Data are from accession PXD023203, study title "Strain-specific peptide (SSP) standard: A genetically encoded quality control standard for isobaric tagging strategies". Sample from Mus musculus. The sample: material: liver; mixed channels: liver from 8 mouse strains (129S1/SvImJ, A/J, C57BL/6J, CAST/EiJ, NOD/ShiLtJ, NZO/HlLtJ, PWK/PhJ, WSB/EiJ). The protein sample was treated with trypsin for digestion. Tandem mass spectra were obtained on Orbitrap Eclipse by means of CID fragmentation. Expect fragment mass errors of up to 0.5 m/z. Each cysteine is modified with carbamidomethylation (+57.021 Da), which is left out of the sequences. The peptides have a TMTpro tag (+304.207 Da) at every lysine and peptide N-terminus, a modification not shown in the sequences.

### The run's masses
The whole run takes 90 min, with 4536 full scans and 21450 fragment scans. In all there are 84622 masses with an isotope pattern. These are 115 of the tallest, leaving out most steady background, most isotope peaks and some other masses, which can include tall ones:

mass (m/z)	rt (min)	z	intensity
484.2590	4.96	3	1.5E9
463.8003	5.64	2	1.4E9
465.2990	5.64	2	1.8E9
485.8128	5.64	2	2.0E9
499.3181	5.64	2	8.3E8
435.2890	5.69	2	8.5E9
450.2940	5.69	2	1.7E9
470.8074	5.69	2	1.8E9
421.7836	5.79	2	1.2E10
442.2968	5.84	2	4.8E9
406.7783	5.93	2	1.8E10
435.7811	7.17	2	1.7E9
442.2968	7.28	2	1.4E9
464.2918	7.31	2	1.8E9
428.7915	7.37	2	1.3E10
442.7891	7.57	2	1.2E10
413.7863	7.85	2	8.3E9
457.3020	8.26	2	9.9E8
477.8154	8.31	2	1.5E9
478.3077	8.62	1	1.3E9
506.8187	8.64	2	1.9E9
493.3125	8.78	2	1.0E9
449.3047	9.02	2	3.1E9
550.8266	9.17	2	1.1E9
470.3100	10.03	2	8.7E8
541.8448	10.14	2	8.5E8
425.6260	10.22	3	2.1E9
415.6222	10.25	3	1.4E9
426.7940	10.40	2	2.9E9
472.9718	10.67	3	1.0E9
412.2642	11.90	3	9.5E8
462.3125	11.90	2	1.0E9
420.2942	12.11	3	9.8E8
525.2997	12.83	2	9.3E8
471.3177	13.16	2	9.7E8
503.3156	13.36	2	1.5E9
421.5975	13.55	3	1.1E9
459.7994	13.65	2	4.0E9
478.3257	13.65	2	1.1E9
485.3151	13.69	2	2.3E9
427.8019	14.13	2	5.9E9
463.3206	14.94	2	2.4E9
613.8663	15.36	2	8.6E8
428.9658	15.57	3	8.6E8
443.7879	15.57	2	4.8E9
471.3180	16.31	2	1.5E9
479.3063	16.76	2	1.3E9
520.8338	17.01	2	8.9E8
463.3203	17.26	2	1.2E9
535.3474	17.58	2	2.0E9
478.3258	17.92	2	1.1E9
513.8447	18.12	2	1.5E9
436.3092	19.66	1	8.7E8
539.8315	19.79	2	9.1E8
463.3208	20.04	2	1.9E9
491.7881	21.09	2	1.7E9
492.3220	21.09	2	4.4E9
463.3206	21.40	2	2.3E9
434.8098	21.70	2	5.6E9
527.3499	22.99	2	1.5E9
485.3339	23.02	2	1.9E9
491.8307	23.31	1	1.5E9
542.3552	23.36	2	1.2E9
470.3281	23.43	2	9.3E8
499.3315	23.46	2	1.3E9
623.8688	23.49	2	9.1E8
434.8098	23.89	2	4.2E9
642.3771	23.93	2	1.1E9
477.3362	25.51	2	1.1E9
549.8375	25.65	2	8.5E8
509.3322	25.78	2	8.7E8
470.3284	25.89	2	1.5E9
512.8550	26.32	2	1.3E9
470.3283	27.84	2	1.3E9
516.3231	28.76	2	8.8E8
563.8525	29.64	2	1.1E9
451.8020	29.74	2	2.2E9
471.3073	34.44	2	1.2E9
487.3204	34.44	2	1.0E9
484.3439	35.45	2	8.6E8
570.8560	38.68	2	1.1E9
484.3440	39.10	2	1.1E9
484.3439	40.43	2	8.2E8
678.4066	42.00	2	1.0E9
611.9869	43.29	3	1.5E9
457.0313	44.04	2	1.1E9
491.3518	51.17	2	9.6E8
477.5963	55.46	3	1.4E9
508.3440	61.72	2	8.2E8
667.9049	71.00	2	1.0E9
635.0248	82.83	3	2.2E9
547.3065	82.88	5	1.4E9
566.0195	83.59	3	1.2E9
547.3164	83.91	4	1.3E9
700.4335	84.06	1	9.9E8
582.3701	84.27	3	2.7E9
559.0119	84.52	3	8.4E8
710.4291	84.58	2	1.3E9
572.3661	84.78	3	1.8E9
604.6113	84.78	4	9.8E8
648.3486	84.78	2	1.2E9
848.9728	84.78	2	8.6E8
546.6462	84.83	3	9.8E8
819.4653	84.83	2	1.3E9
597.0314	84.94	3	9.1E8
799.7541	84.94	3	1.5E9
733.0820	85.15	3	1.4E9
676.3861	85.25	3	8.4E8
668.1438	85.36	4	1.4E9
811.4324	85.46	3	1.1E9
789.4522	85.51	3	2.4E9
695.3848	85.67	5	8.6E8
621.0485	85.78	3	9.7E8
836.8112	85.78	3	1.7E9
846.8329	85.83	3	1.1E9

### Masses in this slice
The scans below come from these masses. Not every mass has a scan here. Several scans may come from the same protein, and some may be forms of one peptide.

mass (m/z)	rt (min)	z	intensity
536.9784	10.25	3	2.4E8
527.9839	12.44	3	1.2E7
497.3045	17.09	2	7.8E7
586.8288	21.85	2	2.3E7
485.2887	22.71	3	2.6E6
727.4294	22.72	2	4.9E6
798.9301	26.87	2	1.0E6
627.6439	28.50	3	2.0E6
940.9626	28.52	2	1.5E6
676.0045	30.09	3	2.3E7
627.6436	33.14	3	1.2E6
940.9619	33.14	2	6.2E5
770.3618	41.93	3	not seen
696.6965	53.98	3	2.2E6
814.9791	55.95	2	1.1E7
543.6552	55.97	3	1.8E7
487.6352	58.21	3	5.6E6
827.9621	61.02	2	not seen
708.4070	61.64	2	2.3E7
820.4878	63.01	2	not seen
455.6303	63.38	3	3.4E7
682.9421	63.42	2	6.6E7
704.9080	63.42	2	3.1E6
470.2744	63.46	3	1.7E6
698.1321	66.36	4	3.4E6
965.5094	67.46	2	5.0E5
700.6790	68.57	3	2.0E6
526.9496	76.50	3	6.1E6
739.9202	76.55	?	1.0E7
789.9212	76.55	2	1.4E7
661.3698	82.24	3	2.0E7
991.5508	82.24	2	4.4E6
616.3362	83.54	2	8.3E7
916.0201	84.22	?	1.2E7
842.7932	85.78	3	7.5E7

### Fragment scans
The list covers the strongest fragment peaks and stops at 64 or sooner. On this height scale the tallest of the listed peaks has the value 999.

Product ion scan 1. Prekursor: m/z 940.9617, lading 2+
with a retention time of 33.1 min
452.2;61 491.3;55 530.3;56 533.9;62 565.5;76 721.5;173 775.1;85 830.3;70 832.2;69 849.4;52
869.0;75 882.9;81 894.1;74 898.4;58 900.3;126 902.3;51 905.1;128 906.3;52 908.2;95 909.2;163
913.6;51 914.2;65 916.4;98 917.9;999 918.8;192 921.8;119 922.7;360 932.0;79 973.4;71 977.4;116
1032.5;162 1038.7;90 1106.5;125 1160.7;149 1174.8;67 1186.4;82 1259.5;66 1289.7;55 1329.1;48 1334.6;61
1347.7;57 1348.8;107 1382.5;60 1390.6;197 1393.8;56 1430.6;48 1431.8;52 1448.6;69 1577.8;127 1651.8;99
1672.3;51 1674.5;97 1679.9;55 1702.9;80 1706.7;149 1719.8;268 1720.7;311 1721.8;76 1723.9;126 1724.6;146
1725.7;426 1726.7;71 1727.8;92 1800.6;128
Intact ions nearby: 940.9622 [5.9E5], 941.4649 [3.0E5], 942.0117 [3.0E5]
Possible peptides:
1. SVTEQGAELS(fo)NEER	very likely, 90%
Peak assignments:
| m/z | ion |
|---|---|
| 491.3 | b2+ |
| 530.3 | y4-NH3+ |
| 721.5 | b4+ |
| 775.1 | y6+ |
| 849.4 | b5+ |
| 932.0 | prec-H2O++ |
| 977.4 | b7+ |
| 1032.5 | y9+ |
| 1106.5 | b8+ |
| 1160.7 | y10+ |
| 1289.7 | y11+ |
| 1334.6 | b10+ |
| 1390.6 | y12+ |
| 1430.6 | b11-H2O+ |
| 1431.8 | b11-NH3+ |
| 1448.6 | b11+ |
| 1577.8 | b12+ |
| 1706.7 | b13+ |

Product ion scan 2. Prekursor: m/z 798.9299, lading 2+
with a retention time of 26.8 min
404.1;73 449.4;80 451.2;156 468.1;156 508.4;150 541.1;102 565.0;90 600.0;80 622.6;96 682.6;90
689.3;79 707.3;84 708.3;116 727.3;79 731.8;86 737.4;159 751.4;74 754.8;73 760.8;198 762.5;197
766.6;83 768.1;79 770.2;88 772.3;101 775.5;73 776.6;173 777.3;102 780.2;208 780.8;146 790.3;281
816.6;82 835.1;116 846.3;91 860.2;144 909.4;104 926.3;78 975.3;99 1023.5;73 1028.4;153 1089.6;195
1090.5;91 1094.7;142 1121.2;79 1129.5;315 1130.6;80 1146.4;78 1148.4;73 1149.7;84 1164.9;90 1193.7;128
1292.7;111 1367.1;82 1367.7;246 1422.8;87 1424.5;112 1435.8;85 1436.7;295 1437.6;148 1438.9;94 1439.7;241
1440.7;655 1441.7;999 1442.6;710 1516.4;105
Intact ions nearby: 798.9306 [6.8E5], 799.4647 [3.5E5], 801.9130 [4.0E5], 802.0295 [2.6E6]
Possible peptides: no peptide assigned

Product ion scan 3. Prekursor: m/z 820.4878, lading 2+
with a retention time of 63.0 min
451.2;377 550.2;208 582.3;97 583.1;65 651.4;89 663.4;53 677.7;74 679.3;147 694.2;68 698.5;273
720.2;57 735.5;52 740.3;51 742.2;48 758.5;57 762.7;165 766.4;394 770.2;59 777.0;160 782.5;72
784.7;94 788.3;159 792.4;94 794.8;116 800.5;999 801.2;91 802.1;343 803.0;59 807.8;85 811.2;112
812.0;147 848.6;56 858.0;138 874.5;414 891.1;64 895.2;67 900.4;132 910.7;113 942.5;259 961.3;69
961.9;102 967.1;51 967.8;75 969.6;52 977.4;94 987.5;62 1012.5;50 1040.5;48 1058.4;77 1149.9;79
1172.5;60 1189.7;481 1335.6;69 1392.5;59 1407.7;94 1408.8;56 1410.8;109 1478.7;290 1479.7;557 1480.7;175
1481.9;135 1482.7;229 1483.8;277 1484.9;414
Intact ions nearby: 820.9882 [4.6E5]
Possible peptides:
1. PNYSPNIVK	near certain, 99%
Peak assignments:
| m/z | ion |
|---|---|
| 451.2 | y1+ |
| 550.2 | y2+ |
| 651.4 | a3+ |
| 663.4 | y3+ |
| 679.3 | b3+ |
| 766.4 | b4+ |
| 811.2 | prec-H2O++ |
| 874.5 | y5+ |
| 977.4 | b6+ |
| 1172.5 | b8-NH3+ |
| 1189.7 | b8+ |

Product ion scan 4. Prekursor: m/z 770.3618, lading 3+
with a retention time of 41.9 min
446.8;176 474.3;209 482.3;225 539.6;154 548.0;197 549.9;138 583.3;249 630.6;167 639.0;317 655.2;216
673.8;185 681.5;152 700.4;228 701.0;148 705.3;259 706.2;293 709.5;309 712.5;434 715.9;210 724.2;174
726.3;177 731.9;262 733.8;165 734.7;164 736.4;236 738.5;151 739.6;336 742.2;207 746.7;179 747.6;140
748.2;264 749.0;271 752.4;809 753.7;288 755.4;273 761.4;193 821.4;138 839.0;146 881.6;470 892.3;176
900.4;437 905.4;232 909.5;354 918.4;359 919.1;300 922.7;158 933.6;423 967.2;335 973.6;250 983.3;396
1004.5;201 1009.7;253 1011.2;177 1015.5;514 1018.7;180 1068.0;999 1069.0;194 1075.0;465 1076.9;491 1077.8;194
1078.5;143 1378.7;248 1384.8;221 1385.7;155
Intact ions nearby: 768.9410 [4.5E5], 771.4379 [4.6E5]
Possible peptides:
1. DEQGSAADSEDSPT(fo)IEAVR	long shot, 30%
2. DEQGSAADSEDS(fo)PTIEAVR	long shot, 10%
Peak assignments, taking the likeliest candidate:
| m/z | ion |
|---|---|
| 474.3 | y4+ |
| 583.3 | b9++ |
| 639.0 | b10-H2O++ |
| 673.8 | y12++ |
| 705.3 | b11++ |
| 709.5 | y13++ |
| 749.0 | b12++ |
| 821.4 | b5+ |
| 892.3 | b6+ |
| 900.4 | y8+ |
| 909.5 | b15-H2O++ |
| 918.4 | b15++ |
| 983.3 | b16++ |
| 1015.5 | y9+ |
| 1018.7 | b17++ |
| 1068.0 | b18++ |
| 1078.5 | b8+ |

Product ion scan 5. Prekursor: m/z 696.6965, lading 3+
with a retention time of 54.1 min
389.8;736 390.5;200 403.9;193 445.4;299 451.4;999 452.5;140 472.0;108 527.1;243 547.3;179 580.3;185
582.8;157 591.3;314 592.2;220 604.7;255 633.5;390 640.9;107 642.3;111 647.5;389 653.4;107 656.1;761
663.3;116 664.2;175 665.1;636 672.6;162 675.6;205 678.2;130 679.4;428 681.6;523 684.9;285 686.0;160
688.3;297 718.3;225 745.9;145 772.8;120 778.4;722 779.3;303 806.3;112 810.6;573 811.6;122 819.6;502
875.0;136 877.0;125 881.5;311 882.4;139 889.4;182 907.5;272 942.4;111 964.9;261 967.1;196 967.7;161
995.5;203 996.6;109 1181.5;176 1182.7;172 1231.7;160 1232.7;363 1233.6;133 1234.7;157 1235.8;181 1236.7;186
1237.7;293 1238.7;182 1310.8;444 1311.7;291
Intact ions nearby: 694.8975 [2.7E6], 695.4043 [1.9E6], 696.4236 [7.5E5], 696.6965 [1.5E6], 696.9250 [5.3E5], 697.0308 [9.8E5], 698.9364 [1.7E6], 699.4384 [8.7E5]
Possible peptides:
1. DINAYNGET(fo)PTEK	very likely, 90%
Peak assignments:
| m/z | ion |
|---|---|
| 389.8 | y4++ |
| 451.4 | y1+ |
| 452.5 | y1+ isotope |
| 527.1 | b7++ |
| 547.3 | y7++ |
| 580.3 | y2+ |
| 591.3 | b8++ |
| 604.7 | y8++ |
| 647.5 | b3+ |
| 656.1 | b9++ |
| 681.6 | y3+ |
| 718.3 | b4+ |
| 745.9 | b11-H2O++ |
| 778.4 | y4+ or y11++ |
| 810.6 | b12-H2O++ |
| 819.6 | b12++ |
| 881.5 | b5+ |
| 882.4 | b5+ isotope |
| 907.5 | y5+ |
| 995.5 | b6+ |
| 996.6 | b6+ isotope |
| 1181.5 | b8+ |
| 1310.8 | b9+ |
| 1311.7 | b9+ isotope |

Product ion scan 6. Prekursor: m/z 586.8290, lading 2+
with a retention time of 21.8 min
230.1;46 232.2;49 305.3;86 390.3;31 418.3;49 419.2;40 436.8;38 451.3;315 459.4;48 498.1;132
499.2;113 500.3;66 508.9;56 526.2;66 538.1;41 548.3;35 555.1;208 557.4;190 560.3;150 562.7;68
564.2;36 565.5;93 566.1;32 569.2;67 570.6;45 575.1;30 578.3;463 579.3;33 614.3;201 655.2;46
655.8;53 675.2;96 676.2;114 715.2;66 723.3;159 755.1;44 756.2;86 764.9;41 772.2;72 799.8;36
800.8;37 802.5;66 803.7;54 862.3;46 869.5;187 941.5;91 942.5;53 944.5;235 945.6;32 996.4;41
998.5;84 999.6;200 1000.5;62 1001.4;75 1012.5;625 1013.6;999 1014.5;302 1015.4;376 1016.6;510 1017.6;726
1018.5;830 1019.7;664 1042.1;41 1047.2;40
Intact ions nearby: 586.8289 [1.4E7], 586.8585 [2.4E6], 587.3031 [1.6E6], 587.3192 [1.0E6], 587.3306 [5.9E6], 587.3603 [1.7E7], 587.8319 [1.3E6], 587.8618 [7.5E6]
Possible peptides:
1. LAWEHGR	likely, 75%
Peak assignments:
| m/z | ion |
|---|---|
| 232.2 | y2+ |
| 390.3 | a1+ |
| 418.3 | b1+ |
| 498.1 | y4+ |
| 675.2 | b3+ |
| 755.1 | y6+ |
| 941.5 | b5+ |
| 942.5 | b5+ isotope |
| 998.5 | b6+ |

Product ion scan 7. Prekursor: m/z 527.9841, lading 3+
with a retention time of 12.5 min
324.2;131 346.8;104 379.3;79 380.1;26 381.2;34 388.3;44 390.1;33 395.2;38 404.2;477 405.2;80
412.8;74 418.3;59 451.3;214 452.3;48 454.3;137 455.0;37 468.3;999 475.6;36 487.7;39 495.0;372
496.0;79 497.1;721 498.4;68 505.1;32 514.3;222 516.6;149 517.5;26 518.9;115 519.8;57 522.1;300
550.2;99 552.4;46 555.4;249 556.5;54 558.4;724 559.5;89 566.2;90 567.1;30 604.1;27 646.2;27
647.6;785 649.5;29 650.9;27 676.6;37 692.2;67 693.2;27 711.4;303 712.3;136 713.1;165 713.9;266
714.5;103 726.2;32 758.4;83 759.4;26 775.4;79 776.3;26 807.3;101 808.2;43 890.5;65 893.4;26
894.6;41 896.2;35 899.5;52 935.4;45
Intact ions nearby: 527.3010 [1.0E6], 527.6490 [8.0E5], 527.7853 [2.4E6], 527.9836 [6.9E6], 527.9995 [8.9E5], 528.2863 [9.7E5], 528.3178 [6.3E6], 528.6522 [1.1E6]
Possible peptides:
1. IHHDQPVK	near certain, 99%
Peak assignments:
| m/z | ion |
|---|---|
| 324.2 | y3++ |
| 346.8 | b3++ |
| 388.3 | y4++ |
| 404.2 | b4++ |
| 418.3 | b1+ |
| 451.3 | y1+ |
| 452.3 | y1+ isotope |
| 468.3 | b5++ |
| 514.3 | y6++ |
| 516.6 | b6++ |
| 522.1 | prec-H2O+++ |
| 550.2 | y2+ |
| 555.4 | b2+ |
| 556.5 | b2+ isotope |
| 566.2 | b7++ |
| 647.6 | y3+ |
| 692.2 | b3+ |
| 693.2 | b3+ isotope |
| 758.4 | y4-NH3+ |
| 759.4 | y4-NH3+ isotope |
| 775.4 | y4+ |
| 776.3 | y4+ isotope |
| 807.3 | b4+ |
| 808.2 | b4+ isotope |
| 890.5 | y5+ |
| 935.4 | b5+ |

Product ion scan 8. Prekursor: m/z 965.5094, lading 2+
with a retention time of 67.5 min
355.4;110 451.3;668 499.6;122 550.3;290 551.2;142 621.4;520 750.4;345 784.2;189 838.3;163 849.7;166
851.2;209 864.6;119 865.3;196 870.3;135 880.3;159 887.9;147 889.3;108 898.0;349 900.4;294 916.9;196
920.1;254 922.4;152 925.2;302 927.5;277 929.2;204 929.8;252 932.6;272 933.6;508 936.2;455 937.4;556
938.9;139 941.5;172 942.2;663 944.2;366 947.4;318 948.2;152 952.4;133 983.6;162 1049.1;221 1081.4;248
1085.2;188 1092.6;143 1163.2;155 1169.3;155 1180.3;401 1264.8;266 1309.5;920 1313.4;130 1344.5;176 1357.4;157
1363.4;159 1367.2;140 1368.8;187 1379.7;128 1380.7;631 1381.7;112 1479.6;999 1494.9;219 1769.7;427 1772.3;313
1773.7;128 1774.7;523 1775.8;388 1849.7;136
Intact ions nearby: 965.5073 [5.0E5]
Possible peptides:
1. MDS(fo)TANEVEAVK	likely, 75%
2. MDST(fo)ANEVEAVK	long shot, 15%
Peak assignments, taking the likeliest candidate:
| m/z | ion |
|---|---|
| 451.3 | y1+ |
| 550.3 | y2+ |
| 551.2 | b2+ |
| 621.4 | y3+ |
| 750.4 | y4+ |
| 838.3 | b5+ |
| 849.7 | y5+ |
| 952.4 | b6+ |
| 1081.4 | b7+ |
| 1092.6 | y7+ |
| 1309.5 | b9+ |
| 1379.7 | y10+ |
| 1380.7 | b10+ |
| 1381.7 | b10+ isotope |
| 1479.6 | b11+ |

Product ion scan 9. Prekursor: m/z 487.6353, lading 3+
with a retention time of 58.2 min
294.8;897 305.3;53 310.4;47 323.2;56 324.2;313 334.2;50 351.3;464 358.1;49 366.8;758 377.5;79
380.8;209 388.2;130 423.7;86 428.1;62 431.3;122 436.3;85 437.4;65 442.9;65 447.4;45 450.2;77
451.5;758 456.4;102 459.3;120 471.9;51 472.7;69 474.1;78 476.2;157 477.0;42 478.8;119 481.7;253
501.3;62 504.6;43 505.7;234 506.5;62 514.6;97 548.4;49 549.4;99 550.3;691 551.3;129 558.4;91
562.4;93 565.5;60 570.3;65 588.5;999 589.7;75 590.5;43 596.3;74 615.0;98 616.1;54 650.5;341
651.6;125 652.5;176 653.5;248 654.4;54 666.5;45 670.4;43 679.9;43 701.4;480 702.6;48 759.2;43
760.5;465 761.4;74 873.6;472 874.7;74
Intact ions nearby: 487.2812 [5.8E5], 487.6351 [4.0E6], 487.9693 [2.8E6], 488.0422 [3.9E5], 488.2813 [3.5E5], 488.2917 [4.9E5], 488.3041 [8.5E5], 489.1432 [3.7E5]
Possible peptides:
1. MNPIIHK	near certain, 98%
Peak assignments:
| m/z | ion |
|---|---|
| 294.8 | y2++ |
| 351.3 | y3++ |
| 380.8 | b4++ |
| 436.3 | b1+ |
| 451.5 | y1+ |
| 456.4 | y5++ |
| 481.7 | prec-H2O+++ |
| 505.7 | b6++ |
| 550.3 | b2+ |
| 551.3 | b2+ isotope |
| 588.5 | y2+ |
| 701.4 | y3+ |
| 760.5 | b4+ |
| 761.4 | b4+ isotope |
| 873.6 | b5+ |
| 874.7 | b5+ isotope |

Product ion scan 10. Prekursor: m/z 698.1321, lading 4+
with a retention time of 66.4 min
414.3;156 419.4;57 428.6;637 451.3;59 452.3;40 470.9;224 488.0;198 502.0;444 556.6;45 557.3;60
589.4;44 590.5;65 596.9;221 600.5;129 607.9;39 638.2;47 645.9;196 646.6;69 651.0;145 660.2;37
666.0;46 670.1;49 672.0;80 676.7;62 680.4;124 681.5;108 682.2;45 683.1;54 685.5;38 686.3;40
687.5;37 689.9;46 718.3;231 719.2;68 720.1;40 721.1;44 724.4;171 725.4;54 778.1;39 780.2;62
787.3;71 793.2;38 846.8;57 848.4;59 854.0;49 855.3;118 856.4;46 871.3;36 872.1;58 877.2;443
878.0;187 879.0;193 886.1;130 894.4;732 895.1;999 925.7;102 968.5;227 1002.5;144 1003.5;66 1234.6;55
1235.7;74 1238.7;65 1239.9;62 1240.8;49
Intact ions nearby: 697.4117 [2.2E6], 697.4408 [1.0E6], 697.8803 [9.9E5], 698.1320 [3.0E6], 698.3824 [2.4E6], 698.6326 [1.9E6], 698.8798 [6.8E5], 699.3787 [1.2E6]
Possible peptides:
1. VGQEHFPNEFTSGDGKK	near certain, 99%
Peak assignments:
| m/z | ion |
|---|---|
| 428.6 | b5++ |
| 451.3 | y1+ |
| 470.9 | y3++ |
| 502.0 | b6++ |
| 589.4 | b3+ |
| 596.9 | y11+++ |
| 600.5 | y6++ |
| 645.9 | y12+++ |
| 651.0 | y7++ |
| 672.0 | b9++ |
| 718.3 | b4+ |
| 719.2 | b4+ isotope |
| 724.4 | y8++ |
| 855.3 | b5+ |
| 856.4 | b5+ isotope |
| 894.4 | y11++ |
| 925.7 | b14++ |
| 968.5 | y12++ |
| 1002.5 | b6+ |
| 1003.5 | b6+ isotope |

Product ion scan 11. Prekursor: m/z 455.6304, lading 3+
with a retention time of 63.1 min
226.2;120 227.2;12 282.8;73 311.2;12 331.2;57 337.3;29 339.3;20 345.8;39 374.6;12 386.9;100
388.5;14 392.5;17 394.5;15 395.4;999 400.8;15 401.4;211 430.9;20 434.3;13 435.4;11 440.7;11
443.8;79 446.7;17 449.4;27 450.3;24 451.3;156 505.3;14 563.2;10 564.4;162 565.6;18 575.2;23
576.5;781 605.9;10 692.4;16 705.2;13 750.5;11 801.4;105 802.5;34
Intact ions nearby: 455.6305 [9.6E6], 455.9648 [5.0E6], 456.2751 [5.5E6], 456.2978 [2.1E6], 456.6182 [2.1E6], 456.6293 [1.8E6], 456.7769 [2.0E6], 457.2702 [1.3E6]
Possible peptides:
1. SLAPQIK	near certain, 99%
Peak assignments:
| m/z | ion |
|---|---|
| 226.2 | y1++ |
| 282.8 | y2++ |
| 337.3 | b4++ |
| 395.4 | y4++ |
| 401.4 | b5++ |
| 430.9 | y5++ |
| 451.3 | y1+ |
| 564.4 | y2+ |
| 576.5 | b3+ |
| 801.4 | b5+ |
| 802.5 | b5+ isotope |

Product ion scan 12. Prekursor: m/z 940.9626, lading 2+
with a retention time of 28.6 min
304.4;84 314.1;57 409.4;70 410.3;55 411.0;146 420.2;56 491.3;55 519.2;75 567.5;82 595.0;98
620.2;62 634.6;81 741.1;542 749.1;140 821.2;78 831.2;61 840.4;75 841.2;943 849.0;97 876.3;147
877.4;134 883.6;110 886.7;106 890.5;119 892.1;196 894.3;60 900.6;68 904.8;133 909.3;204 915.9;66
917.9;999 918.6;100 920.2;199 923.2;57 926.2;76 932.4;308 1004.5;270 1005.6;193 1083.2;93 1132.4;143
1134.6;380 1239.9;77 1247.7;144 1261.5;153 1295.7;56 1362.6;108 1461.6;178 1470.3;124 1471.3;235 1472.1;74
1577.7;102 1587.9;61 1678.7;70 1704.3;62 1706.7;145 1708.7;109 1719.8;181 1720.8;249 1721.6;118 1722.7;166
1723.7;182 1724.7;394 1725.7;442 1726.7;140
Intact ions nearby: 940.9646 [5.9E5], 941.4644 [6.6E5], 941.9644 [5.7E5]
Possible peptides:
1. S(fo)VTEQGAELSNEER	very likely, 90%
Peak assignments:
| m/z | ion |
|---|---|
| 420.2 | b1+ |
| 491.3 | a2+ |
| 519.2 | b2+ |
| 620.2 | b3+ |
| 876.3 | y7+ |
| 1004.5 | y9+ |
| 1132.4 | y10+ |
| 1134.6 | b8+ |
| 1247.7 | b9+ |
| 1261.5 | y11+ |
| 1362.6 | y12+ |
| 1461.6 | y13+ |
| 1577.7 | b12+ |
| 1678.7 | a13+ |
| 1706.7 | b13+ |

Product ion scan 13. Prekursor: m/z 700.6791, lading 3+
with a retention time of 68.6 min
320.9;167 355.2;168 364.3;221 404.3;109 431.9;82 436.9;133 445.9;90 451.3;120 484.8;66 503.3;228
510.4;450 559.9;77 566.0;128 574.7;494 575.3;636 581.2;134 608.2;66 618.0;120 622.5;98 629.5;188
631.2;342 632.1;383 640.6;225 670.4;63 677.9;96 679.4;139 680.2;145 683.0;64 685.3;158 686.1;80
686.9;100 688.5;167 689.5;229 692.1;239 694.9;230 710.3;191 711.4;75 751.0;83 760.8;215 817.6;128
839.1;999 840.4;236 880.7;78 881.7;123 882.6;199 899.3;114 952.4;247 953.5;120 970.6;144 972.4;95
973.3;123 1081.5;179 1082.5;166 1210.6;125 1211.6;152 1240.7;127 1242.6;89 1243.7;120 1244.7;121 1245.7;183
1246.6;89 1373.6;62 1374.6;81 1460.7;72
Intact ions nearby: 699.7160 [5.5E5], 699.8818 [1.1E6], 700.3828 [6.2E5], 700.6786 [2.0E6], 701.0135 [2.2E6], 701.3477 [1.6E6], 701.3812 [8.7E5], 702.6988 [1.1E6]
Possible peptides:
1. VVHSYEELEENYT(fo)R	very likely, 85%
Peak assignments:
| m/z | ion |
|---|---|
| 320.9 | b3++ |
| 364.3 | b4++ |
| 404.3 | b1+ |
| 445.9 | b5++ |
| 503.3 | b2+ |
| 510.4 | b6++ |
| 574.7 | b7++ |
| 581.2 | y4+ |
| 631.2 | b8++ |
| 686.9 | b9-H2O++ |
| 694.9 | prec-H2O+++ |
| 710.3 | y5+ |
| 711.4 | y5+ isotope |
| 817.6 | b11++ |
| 899.3 | b12++ |
| 952.4 | y7+ |
| 953.5 | y7+ isotope |
| 1081.5 | y8+ |
| 1210.6 | y9+ |
| 1373.6 | y10+ |
| 1460.7 | y11+ |

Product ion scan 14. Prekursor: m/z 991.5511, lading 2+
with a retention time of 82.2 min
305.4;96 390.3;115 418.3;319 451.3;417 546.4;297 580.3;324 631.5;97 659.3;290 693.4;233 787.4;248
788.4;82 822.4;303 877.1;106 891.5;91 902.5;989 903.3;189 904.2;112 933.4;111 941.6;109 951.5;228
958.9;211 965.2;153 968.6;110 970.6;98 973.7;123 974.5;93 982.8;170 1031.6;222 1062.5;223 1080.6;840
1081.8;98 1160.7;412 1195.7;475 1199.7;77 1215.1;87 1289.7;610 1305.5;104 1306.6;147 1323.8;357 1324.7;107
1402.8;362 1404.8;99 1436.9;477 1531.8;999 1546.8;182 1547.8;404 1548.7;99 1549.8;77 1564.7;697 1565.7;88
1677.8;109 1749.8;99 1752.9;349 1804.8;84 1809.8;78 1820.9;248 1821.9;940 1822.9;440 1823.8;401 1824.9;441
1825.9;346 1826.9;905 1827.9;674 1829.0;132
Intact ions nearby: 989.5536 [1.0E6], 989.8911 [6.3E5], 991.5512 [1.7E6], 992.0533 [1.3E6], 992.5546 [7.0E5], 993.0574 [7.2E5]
Possible peptides:
1. IQLQDEEELEK	near certain, 99%
Peak assignments:
| m/z | ion |
|---|---|
| 390.3 | a1+ |
| 418.3 | b1+ |
| 451.3 | y1+ |
| 546.4 | b2+ |
| 580.3 | y2+ |
| 631.5 | a3+ |
| 659.3 | b3+ |
| 693.4 | y3+ |
| 787.4 | b4+ |
| 788.4 | b4+ isotope |
| 822.4 | y4+ |
| 902.5 | b5+ |
| 903.3 | b5+ isotope |
| 951.5 | y5+ |
| 982.8 | prec-H2O++ |
| 1031.6 | b6+ |
| 1080.6 | y6+ |
| 1081.8 | y6+ isotope |
| 1160.7 | b7+ |
| 1195.7 | y7+ |
| 1289.7 | b8+ |
| 1306.6 | y8-NH3+ |
| 1323.8 | y8+ |
| 1324.7 | y8+ isotope |
| 1402.8 | b9+ |
| 1436.9 | y9+ |
| 1531.8 | b10+ |
| 1546.8 | y10-H2O+ |
| 1564.7 | y10+ |
| 1565.7 | y10+ isotope |

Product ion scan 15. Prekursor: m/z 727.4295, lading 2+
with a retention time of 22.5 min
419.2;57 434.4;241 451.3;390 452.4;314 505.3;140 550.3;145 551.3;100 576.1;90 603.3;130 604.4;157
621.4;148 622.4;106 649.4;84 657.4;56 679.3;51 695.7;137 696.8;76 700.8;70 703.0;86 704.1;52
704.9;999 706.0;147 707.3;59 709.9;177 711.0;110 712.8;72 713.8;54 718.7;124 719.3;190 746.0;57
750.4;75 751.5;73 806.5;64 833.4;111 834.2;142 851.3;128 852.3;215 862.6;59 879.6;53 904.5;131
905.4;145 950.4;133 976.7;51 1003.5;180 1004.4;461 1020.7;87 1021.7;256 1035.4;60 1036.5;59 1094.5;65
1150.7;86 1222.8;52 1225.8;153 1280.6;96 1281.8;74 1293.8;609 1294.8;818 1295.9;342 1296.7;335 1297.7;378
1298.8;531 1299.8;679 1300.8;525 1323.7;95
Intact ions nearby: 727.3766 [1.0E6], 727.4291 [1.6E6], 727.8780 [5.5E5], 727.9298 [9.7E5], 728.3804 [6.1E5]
Possible peptides:
1. EAAQEAVK	very likely, 90%
Peak assignments:
| m/z | ion |
|---|---|
| 451.3 | y1+ |
| 505.3 | b2+ |
| 550.3 | y2+ |
| 604.4 | y3-NH3+ |
| 621.4 | y3+ |
| 718.7 | prec-H2O++ |
| 750.4 | y4+ |
| 833.4 | b5+ |
| 904.5 | b6+ |
| 1003.5 | b7+ |
| 1020.7 | y7+ |

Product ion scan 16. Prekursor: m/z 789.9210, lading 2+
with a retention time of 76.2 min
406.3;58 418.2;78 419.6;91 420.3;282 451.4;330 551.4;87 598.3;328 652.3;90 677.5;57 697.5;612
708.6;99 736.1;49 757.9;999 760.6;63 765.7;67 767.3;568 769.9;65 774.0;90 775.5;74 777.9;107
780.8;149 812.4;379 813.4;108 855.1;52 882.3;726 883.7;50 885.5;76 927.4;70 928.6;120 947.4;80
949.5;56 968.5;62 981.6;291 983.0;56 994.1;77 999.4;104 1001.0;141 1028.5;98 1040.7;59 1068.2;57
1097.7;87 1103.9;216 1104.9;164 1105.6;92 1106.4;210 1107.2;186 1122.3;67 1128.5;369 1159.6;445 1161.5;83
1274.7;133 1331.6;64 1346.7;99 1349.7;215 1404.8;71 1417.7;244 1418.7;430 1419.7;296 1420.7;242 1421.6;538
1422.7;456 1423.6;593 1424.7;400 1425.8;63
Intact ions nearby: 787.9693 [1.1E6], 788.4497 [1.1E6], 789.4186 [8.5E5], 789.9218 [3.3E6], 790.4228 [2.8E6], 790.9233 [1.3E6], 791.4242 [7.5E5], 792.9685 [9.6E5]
Possible peptides:
1. DMTDDVFK	near certain, 99%
Peak assignments:
| m/z | ion |
|---|---|
| 420.3 | b1+ |
| 451.4 | y1+ |
| 551.4 | b2+ |
| 598.3 | y2+ |
| 652.3 | b3+ |
| 697.5 | y3+ |
| 767.3 | b4+ |
| 780.8 | prec-H2O++ |
| 812.4 | y4+ |
| 813.4 | y4+ isotope |
| 882.3 | b5+ |
| 927.4 | y5+ |
| 981.6 | b6+ |
| 1028.5 | y6+ |
| 1128.5 | b7+ |
| 1159.6 | y7+ |

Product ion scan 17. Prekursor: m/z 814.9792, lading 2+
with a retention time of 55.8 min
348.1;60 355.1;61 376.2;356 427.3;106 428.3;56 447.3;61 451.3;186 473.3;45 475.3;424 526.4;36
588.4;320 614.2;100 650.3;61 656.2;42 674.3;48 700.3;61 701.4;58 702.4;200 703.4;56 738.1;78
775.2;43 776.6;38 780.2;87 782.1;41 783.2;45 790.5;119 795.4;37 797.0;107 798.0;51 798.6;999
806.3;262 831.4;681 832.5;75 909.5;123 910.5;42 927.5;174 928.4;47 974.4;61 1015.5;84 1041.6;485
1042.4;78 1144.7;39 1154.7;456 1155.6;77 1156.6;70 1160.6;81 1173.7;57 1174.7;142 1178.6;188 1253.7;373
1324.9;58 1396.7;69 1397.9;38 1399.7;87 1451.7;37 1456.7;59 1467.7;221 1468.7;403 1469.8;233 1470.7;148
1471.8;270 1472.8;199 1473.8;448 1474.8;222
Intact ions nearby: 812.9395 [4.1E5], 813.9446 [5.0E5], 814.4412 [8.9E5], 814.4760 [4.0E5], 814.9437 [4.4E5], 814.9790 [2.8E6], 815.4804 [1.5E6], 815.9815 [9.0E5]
Possible peptides:
1. AVINEPSYK	near certain, 99%
Peak assignments:
| m/z | ion |
|---|---|
| 348.1 | a1+ |
| 376.2 | b1+ |
| 447.3 | a2+ |
| 451.3 | y1+ |
| 475.3 | b2+ |
| 588.4 | b3+ |
| 614.2 | y2+ |
| 701.4 | y3+ |
| 702.4 | b4+ |
| 703.4 | b4+ isotope |
| 798.6 | y4+ |
| 831.4 | b5+ |
| 832.5 | b5+ isotope |
| 909.5 | y5-H2O+ |
| 927.5 | y5+ |
| 1015.5 | b7+ |
| 1041.6 | y6+ |
| 1154.7 | y7+ |
| 1155.6 | y7+ isotope |
| 1160.6 | b8-H2O+ |
| 1178.6 | b8+ |
| 1253.7 | y8+ |

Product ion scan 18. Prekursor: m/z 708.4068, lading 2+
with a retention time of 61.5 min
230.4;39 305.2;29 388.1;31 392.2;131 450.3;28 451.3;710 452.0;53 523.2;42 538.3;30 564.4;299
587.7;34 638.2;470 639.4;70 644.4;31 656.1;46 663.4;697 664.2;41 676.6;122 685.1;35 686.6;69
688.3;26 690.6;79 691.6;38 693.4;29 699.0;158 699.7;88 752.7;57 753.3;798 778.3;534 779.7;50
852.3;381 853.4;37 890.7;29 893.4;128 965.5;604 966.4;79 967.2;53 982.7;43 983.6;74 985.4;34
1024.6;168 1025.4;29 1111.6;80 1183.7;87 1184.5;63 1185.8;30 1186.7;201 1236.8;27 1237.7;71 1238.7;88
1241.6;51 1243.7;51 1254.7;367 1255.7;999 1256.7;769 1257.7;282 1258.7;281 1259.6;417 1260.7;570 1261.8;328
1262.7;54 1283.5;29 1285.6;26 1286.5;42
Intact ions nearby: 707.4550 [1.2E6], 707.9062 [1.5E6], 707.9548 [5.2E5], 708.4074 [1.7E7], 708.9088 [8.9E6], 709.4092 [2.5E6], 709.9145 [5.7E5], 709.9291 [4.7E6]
Possible peptides:
1. SMDDVIK	near certain, 99%
Peak assignments:
| m/z | ion |
|---|---|
| 392.2 | b1+ |
| 451.3 | y1+ |
| 523.2 | b2+ |
| 564.4 | y2+ |
| 638.2 | b3+ |
| 639.4 | b3+ isotope |
| 663.4 | y3+ |
| 664.2 | y3+ isotope |
| 699.0 | prec-H2O++ |
| 753.3 | b4+ |
| 778.3 | y4+ |
| 852.3 | b5+ |
| 853.4 | b5+ isotope |
| 893.4 | y5+ |
| 965.5 | b6+ |
| 966.4 | b6+ isotope |
| 1024.6 | y6+ |
| 1025.4 | y6+ isotope |

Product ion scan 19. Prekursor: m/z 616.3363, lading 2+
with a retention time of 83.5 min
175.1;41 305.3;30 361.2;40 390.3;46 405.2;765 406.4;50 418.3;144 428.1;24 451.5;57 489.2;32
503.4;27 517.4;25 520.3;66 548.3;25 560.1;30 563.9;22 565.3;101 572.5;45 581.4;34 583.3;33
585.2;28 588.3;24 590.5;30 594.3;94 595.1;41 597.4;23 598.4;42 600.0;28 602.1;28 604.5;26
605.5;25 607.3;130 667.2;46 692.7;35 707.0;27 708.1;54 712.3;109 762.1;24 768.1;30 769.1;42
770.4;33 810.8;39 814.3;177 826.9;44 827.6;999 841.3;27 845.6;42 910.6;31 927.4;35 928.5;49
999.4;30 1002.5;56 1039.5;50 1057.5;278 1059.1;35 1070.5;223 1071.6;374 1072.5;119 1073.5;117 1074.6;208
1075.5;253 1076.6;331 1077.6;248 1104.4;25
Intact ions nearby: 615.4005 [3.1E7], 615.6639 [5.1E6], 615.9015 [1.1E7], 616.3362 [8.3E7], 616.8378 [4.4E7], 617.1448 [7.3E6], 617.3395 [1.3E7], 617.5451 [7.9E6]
Possible peptides:
1. LFFDTER	near certain, 99%
Peak assignments:
| m/z | ion |
|---|---|
| 175.1 | y1+ |
| 390.3 | a1+ |
| 405.2 | y3+ |
| 406.4 | y3+ isotope |
| 418.3 | b1+ |
| 520.3 | y4+ |
| 565.3 | b2+ |
| 607.3 | prec-H2O++ |
| 667.2 | y5+ |
| 712.3 | b3+ |
| 814.3 | y6+ |
| 827.6 | b4+ |
| 910.6 | b5-H2O+ |
| 928.5 | b5+ |
| 1039.5 | b6-H2O+ |
| 1057.5 | b6+ |

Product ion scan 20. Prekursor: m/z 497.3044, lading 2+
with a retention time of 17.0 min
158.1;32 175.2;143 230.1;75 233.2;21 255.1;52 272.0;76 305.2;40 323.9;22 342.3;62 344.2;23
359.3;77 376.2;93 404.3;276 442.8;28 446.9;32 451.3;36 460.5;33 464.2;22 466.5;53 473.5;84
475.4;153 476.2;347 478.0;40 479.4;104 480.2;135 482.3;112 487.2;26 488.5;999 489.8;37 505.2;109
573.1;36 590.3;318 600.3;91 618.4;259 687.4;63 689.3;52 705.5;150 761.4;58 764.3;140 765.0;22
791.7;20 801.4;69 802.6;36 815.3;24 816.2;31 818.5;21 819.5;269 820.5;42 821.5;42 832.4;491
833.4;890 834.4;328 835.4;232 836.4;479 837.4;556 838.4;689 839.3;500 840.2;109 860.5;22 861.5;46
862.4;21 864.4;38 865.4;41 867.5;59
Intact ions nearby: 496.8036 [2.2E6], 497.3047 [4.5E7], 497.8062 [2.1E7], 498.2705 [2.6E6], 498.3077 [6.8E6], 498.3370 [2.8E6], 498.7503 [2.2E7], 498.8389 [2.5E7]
Possible peptides:
1. VTLSGGR	very likely, 95%
Peak assignments:
| m/z | ion |
|---|---|
| 158.1 | y1-NH3+ |
| 175.2 | y1+ |
| 359.3 | y4-NH3+ |
| 376.2 | y4+ |
| 404.3 | b1+ |
| 487.2 | b2-H2O+ |
| 488.5 | prec-H2O++ |
| 505.2 | b2+ |
| 590.3 | y6+ |
| 600.3 | b3-H2O+ |
| 618.4 | b3+ |
| 687.4 | b4-H2O+ |
| 705.5 | b4+ |
| 819.5 | b6+ |
| 820.5 | b6+ isotope |

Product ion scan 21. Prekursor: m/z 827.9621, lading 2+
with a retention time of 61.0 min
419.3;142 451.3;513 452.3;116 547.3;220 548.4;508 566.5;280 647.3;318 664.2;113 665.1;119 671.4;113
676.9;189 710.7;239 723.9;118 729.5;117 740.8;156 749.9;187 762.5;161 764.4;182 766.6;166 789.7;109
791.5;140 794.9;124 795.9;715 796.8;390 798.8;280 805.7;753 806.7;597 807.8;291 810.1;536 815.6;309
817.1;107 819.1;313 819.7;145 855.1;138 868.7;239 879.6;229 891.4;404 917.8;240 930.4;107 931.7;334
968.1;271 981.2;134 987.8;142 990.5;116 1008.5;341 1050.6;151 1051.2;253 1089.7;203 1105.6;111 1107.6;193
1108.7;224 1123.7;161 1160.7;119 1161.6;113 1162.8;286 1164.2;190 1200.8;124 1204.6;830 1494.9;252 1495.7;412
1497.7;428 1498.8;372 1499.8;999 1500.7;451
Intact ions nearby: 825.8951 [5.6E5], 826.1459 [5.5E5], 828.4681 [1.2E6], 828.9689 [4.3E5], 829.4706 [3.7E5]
Possible peptides:
1. NLDEDVVDK	near certain, 99%
Peak assignments:
| m/z | ion |
|---|---|
| 419.3 | b1+ |
| 451.3 | y1+ |
| 452.3 | y1+ isotope |
| 647.3 | b3+ |
| 764.4 | y4+ |
| 819.1 | prec-H2O++ |
| 879.6 | y5+ |
| 891.4 | b5+ |
| 990.5 | b6+ |
| 1008.5 | y6+ |
| 1123.7 | y7+ |
| 1204.6 | b8+ |

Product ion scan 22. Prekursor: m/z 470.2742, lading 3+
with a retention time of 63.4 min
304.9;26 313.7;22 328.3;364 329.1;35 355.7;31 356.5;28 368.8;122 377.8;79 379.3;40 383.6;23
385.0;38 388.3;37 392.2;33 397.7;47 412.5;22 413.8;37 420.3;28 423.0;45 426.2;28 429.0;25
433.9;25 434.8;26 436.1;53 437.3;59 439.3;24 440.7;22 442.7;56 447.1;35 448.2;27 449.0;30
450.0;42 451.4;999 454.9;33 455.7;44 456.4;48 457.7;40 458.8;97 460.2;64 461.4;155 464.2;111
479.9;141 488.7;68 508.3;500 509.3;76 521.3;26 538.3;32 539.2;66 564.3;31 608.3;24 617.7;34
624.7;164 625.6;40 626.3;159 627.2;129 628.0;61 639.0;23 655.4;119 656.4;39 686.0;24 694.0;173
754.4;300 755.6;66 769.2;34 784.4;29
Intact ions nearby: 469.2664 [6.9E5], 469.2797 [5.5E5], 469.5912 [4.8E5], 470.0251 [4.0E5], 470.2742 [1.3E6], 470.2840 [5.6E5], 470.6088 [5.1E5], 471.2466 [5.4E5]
Possible peptides:
1. SFSQFGK	near certain, 98%
Peak assignments:
| m/z | ion |
|---|---|
| 328.3 | y3++ |
| 368.8 | b4-H2O++ |
| 451.4 | b5++ or y1+ |
| 464.2 | prec-H2O+++ |
| 479.9 | b6++ |
| 508.3 | y2+ |
| 539.2 | b2+ |
| 608.3 | b3-H2O+ |
| 626.3 | b3+ |
| 655.4 | y3+ |
| 656.4 | y3+ isotope |
| 754.4 | b4+ |

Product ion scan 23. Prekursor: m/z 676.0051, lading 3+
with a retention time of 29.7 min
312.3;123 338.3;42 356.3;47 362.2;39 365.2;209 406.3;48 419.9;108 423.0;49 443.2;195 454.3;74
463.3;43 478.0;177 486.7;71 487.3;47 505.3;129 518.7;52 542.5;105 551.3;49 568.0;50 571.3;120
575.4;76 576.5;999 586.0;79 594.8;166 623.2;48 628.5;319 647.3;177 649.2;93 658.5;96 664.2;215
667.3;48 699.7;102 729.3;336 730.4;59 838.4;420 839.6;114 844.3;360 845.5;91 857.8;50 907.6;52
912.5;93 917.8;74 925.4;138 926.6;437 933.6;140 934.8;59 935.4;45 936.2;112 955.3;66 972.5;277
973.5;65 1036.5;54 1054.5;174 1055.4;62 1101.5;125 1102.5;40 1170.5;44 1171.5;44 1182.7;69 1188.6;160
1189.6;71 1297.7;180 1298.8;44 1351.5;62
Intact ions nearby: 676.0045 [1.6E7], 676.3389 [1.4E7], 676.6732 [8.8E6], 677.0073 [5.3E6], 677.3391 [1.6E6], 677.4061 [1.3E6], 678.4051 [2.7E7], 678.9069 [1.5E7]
Possible peptides:
1. TVAVYSEQDTGQMHR	near certain, 99%
Peak assignments:
| m/z | ion |
|---|---|
| 312.3 | y2+ |
| 365.2 | y6++ |
| 406.3 | b1+ |
| 419.9 | b5++ |
| 423.0 | y7++ |
| 443.2 | y3+ |
| 486.7 | y8++ |
| 505.3 | b2+ |
| 518.7 | b7-H2O++ |
| 542.5 | y9-H2O++ |
| 551.3 | y9++ |
| 571.3 | y4+ |
| 576.5 | b3+ |
| 594.8 | y10++ |
| 628.5 | y5+ |
| 649.2 | b9++ |
| 667.3 | y11-H2O++ |
| 699.7 | b10++ |
| 729.3 | y6+ |
| 730.4 | y6+ isotope |
| 838.4 | b5+ |
| 839.6 | b5+ isotope |
| 844.3 | y7+ |
| 845.5 | y7+ isotope |
| 907.6 | b6-H2O+ |
| 925.4 | b6+ |
| 926.6 | b14++ |
| 972.5 | y8+ |
| 973.5 | y8+ isotope |
| 1036.5 | b7-H2O+ |
| 1054.5 | b7+ |
| 1055.4 | b7+ isotope |
| 1101.5 | y9+ |
| 1102.5 | y9+ isotope |
| 1170.5 | y10-H2O+ |
| 1171.5 | y10-NH3+ |
| 1182.7 | b8+ |
| 1188.6 | y10+ |
| 1189.6 | y10+ isotope |
| 1297.7 | b9+ |
| 1298.8 | b9+ isotope |
| 1351.5 | y11+ |

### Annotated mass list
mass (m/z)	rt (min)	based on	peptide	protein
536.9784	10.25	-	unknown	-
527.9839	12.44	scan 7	IHHDQPVK	Ugt2a3 (or a close relative)
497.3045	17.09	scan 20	VTLSGGR	Ttc36
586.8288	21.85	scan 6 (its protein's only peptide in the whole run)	LAWEHGR (uncertain)	Dock3, if the peptide is right (rests on one peptide)
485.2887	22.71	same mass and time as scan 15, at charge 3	EAAQEAVK	Syncrip
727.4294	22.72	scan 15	EAAQEAVK	Syncrip
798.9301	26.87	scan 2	unknown	-
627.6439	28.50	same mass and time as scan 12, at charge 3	S(fo)VTEQGAELSNEER	Ywhaz
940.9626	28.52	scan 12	S(fo)VTEQGAELSNEER	Ywhaz
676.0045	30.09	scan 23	TVAVYSEQDTGQMHR	Pc
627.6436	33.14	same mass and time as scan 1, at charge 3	SVTEQGAELS(fo)NEER	Ywhaz
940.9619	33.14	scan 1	SVTEQGAELS(fo)NEER	Ywhaz
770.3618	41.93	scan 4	DEQGSAADSEDSPT(fo)IEAVR (only a guess)	Alad, if the peptide is right
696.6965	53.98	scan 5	DINAYNGET(fo)PTEK	Prdx6
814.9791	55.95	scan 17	AVINEPSYK	Ugt2a3
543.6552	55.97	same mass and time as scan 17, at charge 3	AVINEPSYK	Ugt2a3
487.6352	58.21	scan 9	MNPIIHK	Tdo2
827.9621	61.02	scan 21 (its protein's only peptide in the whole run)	NLDEDVVDK	Sult1c2 (rests on one peptide)
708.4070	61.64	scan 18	SMDDVIK	Aldh1a7
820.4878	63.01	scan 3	PNYSPNIVK	Upb1
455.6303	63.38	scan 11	SLAPQIK	Ass1
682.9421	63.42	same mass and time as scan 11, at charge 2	SLAPQIK	Ass1
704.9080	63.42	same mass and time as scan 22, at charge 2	SFSQFGK	Syncrip
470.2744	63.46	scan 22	SFSQFGK	Syncrip
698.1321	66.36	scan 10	VGQEHFPNEFTSGDGKK	Upb1
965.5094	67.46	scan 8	MDS(fo)TANEVEAVK (site uncertain)	P4hb
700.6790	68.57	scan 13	VVHSYEELEENYT(fo)R	Pc
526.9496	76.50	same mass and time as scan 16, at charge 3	DMTDDVFK	Ftcd
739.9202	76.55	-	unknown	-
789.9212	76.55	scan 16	DMTDDVFK	Ftcd
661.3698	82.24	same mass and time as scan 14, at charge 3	IQLQDEEELEK	Cyp4a12a
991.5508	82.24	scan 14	IQLQDEEELEK	Cyp4a12a
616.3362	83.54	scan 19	LFFDTER	Urah
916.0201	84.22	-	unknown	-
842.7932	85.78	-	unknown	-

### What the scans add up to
- Scans 3 and 10: 2 peptides of Beta-ureidopropionase (Upb1, Q8VC97). These scans cover residues 289-305 and 375-383 of its 393 residues.
- Scans 7 and 17: 2 peptides of UDP-glucuronosyltransferase 2A3 (Ugt2a3, Q8BWQ1). These scans cover residues 431-439 and 448-455 of its 534 residues. 1 of the peptides could also come from a close relative.
- Scans 13 and 23: 2 peptides of Pyruvate carboxylase, mitochondrial (Pc, Q05920). These scans cover residues 63-77 and 206-219 of its 1178 residues.
- Scans 15 and 22: 2 peptides of Heterogeneous nuclear ribonucleoprotein Q (Syncrip, Q7TMK9). These scans cover residues 214-221 and 357-363 of its 623 residues.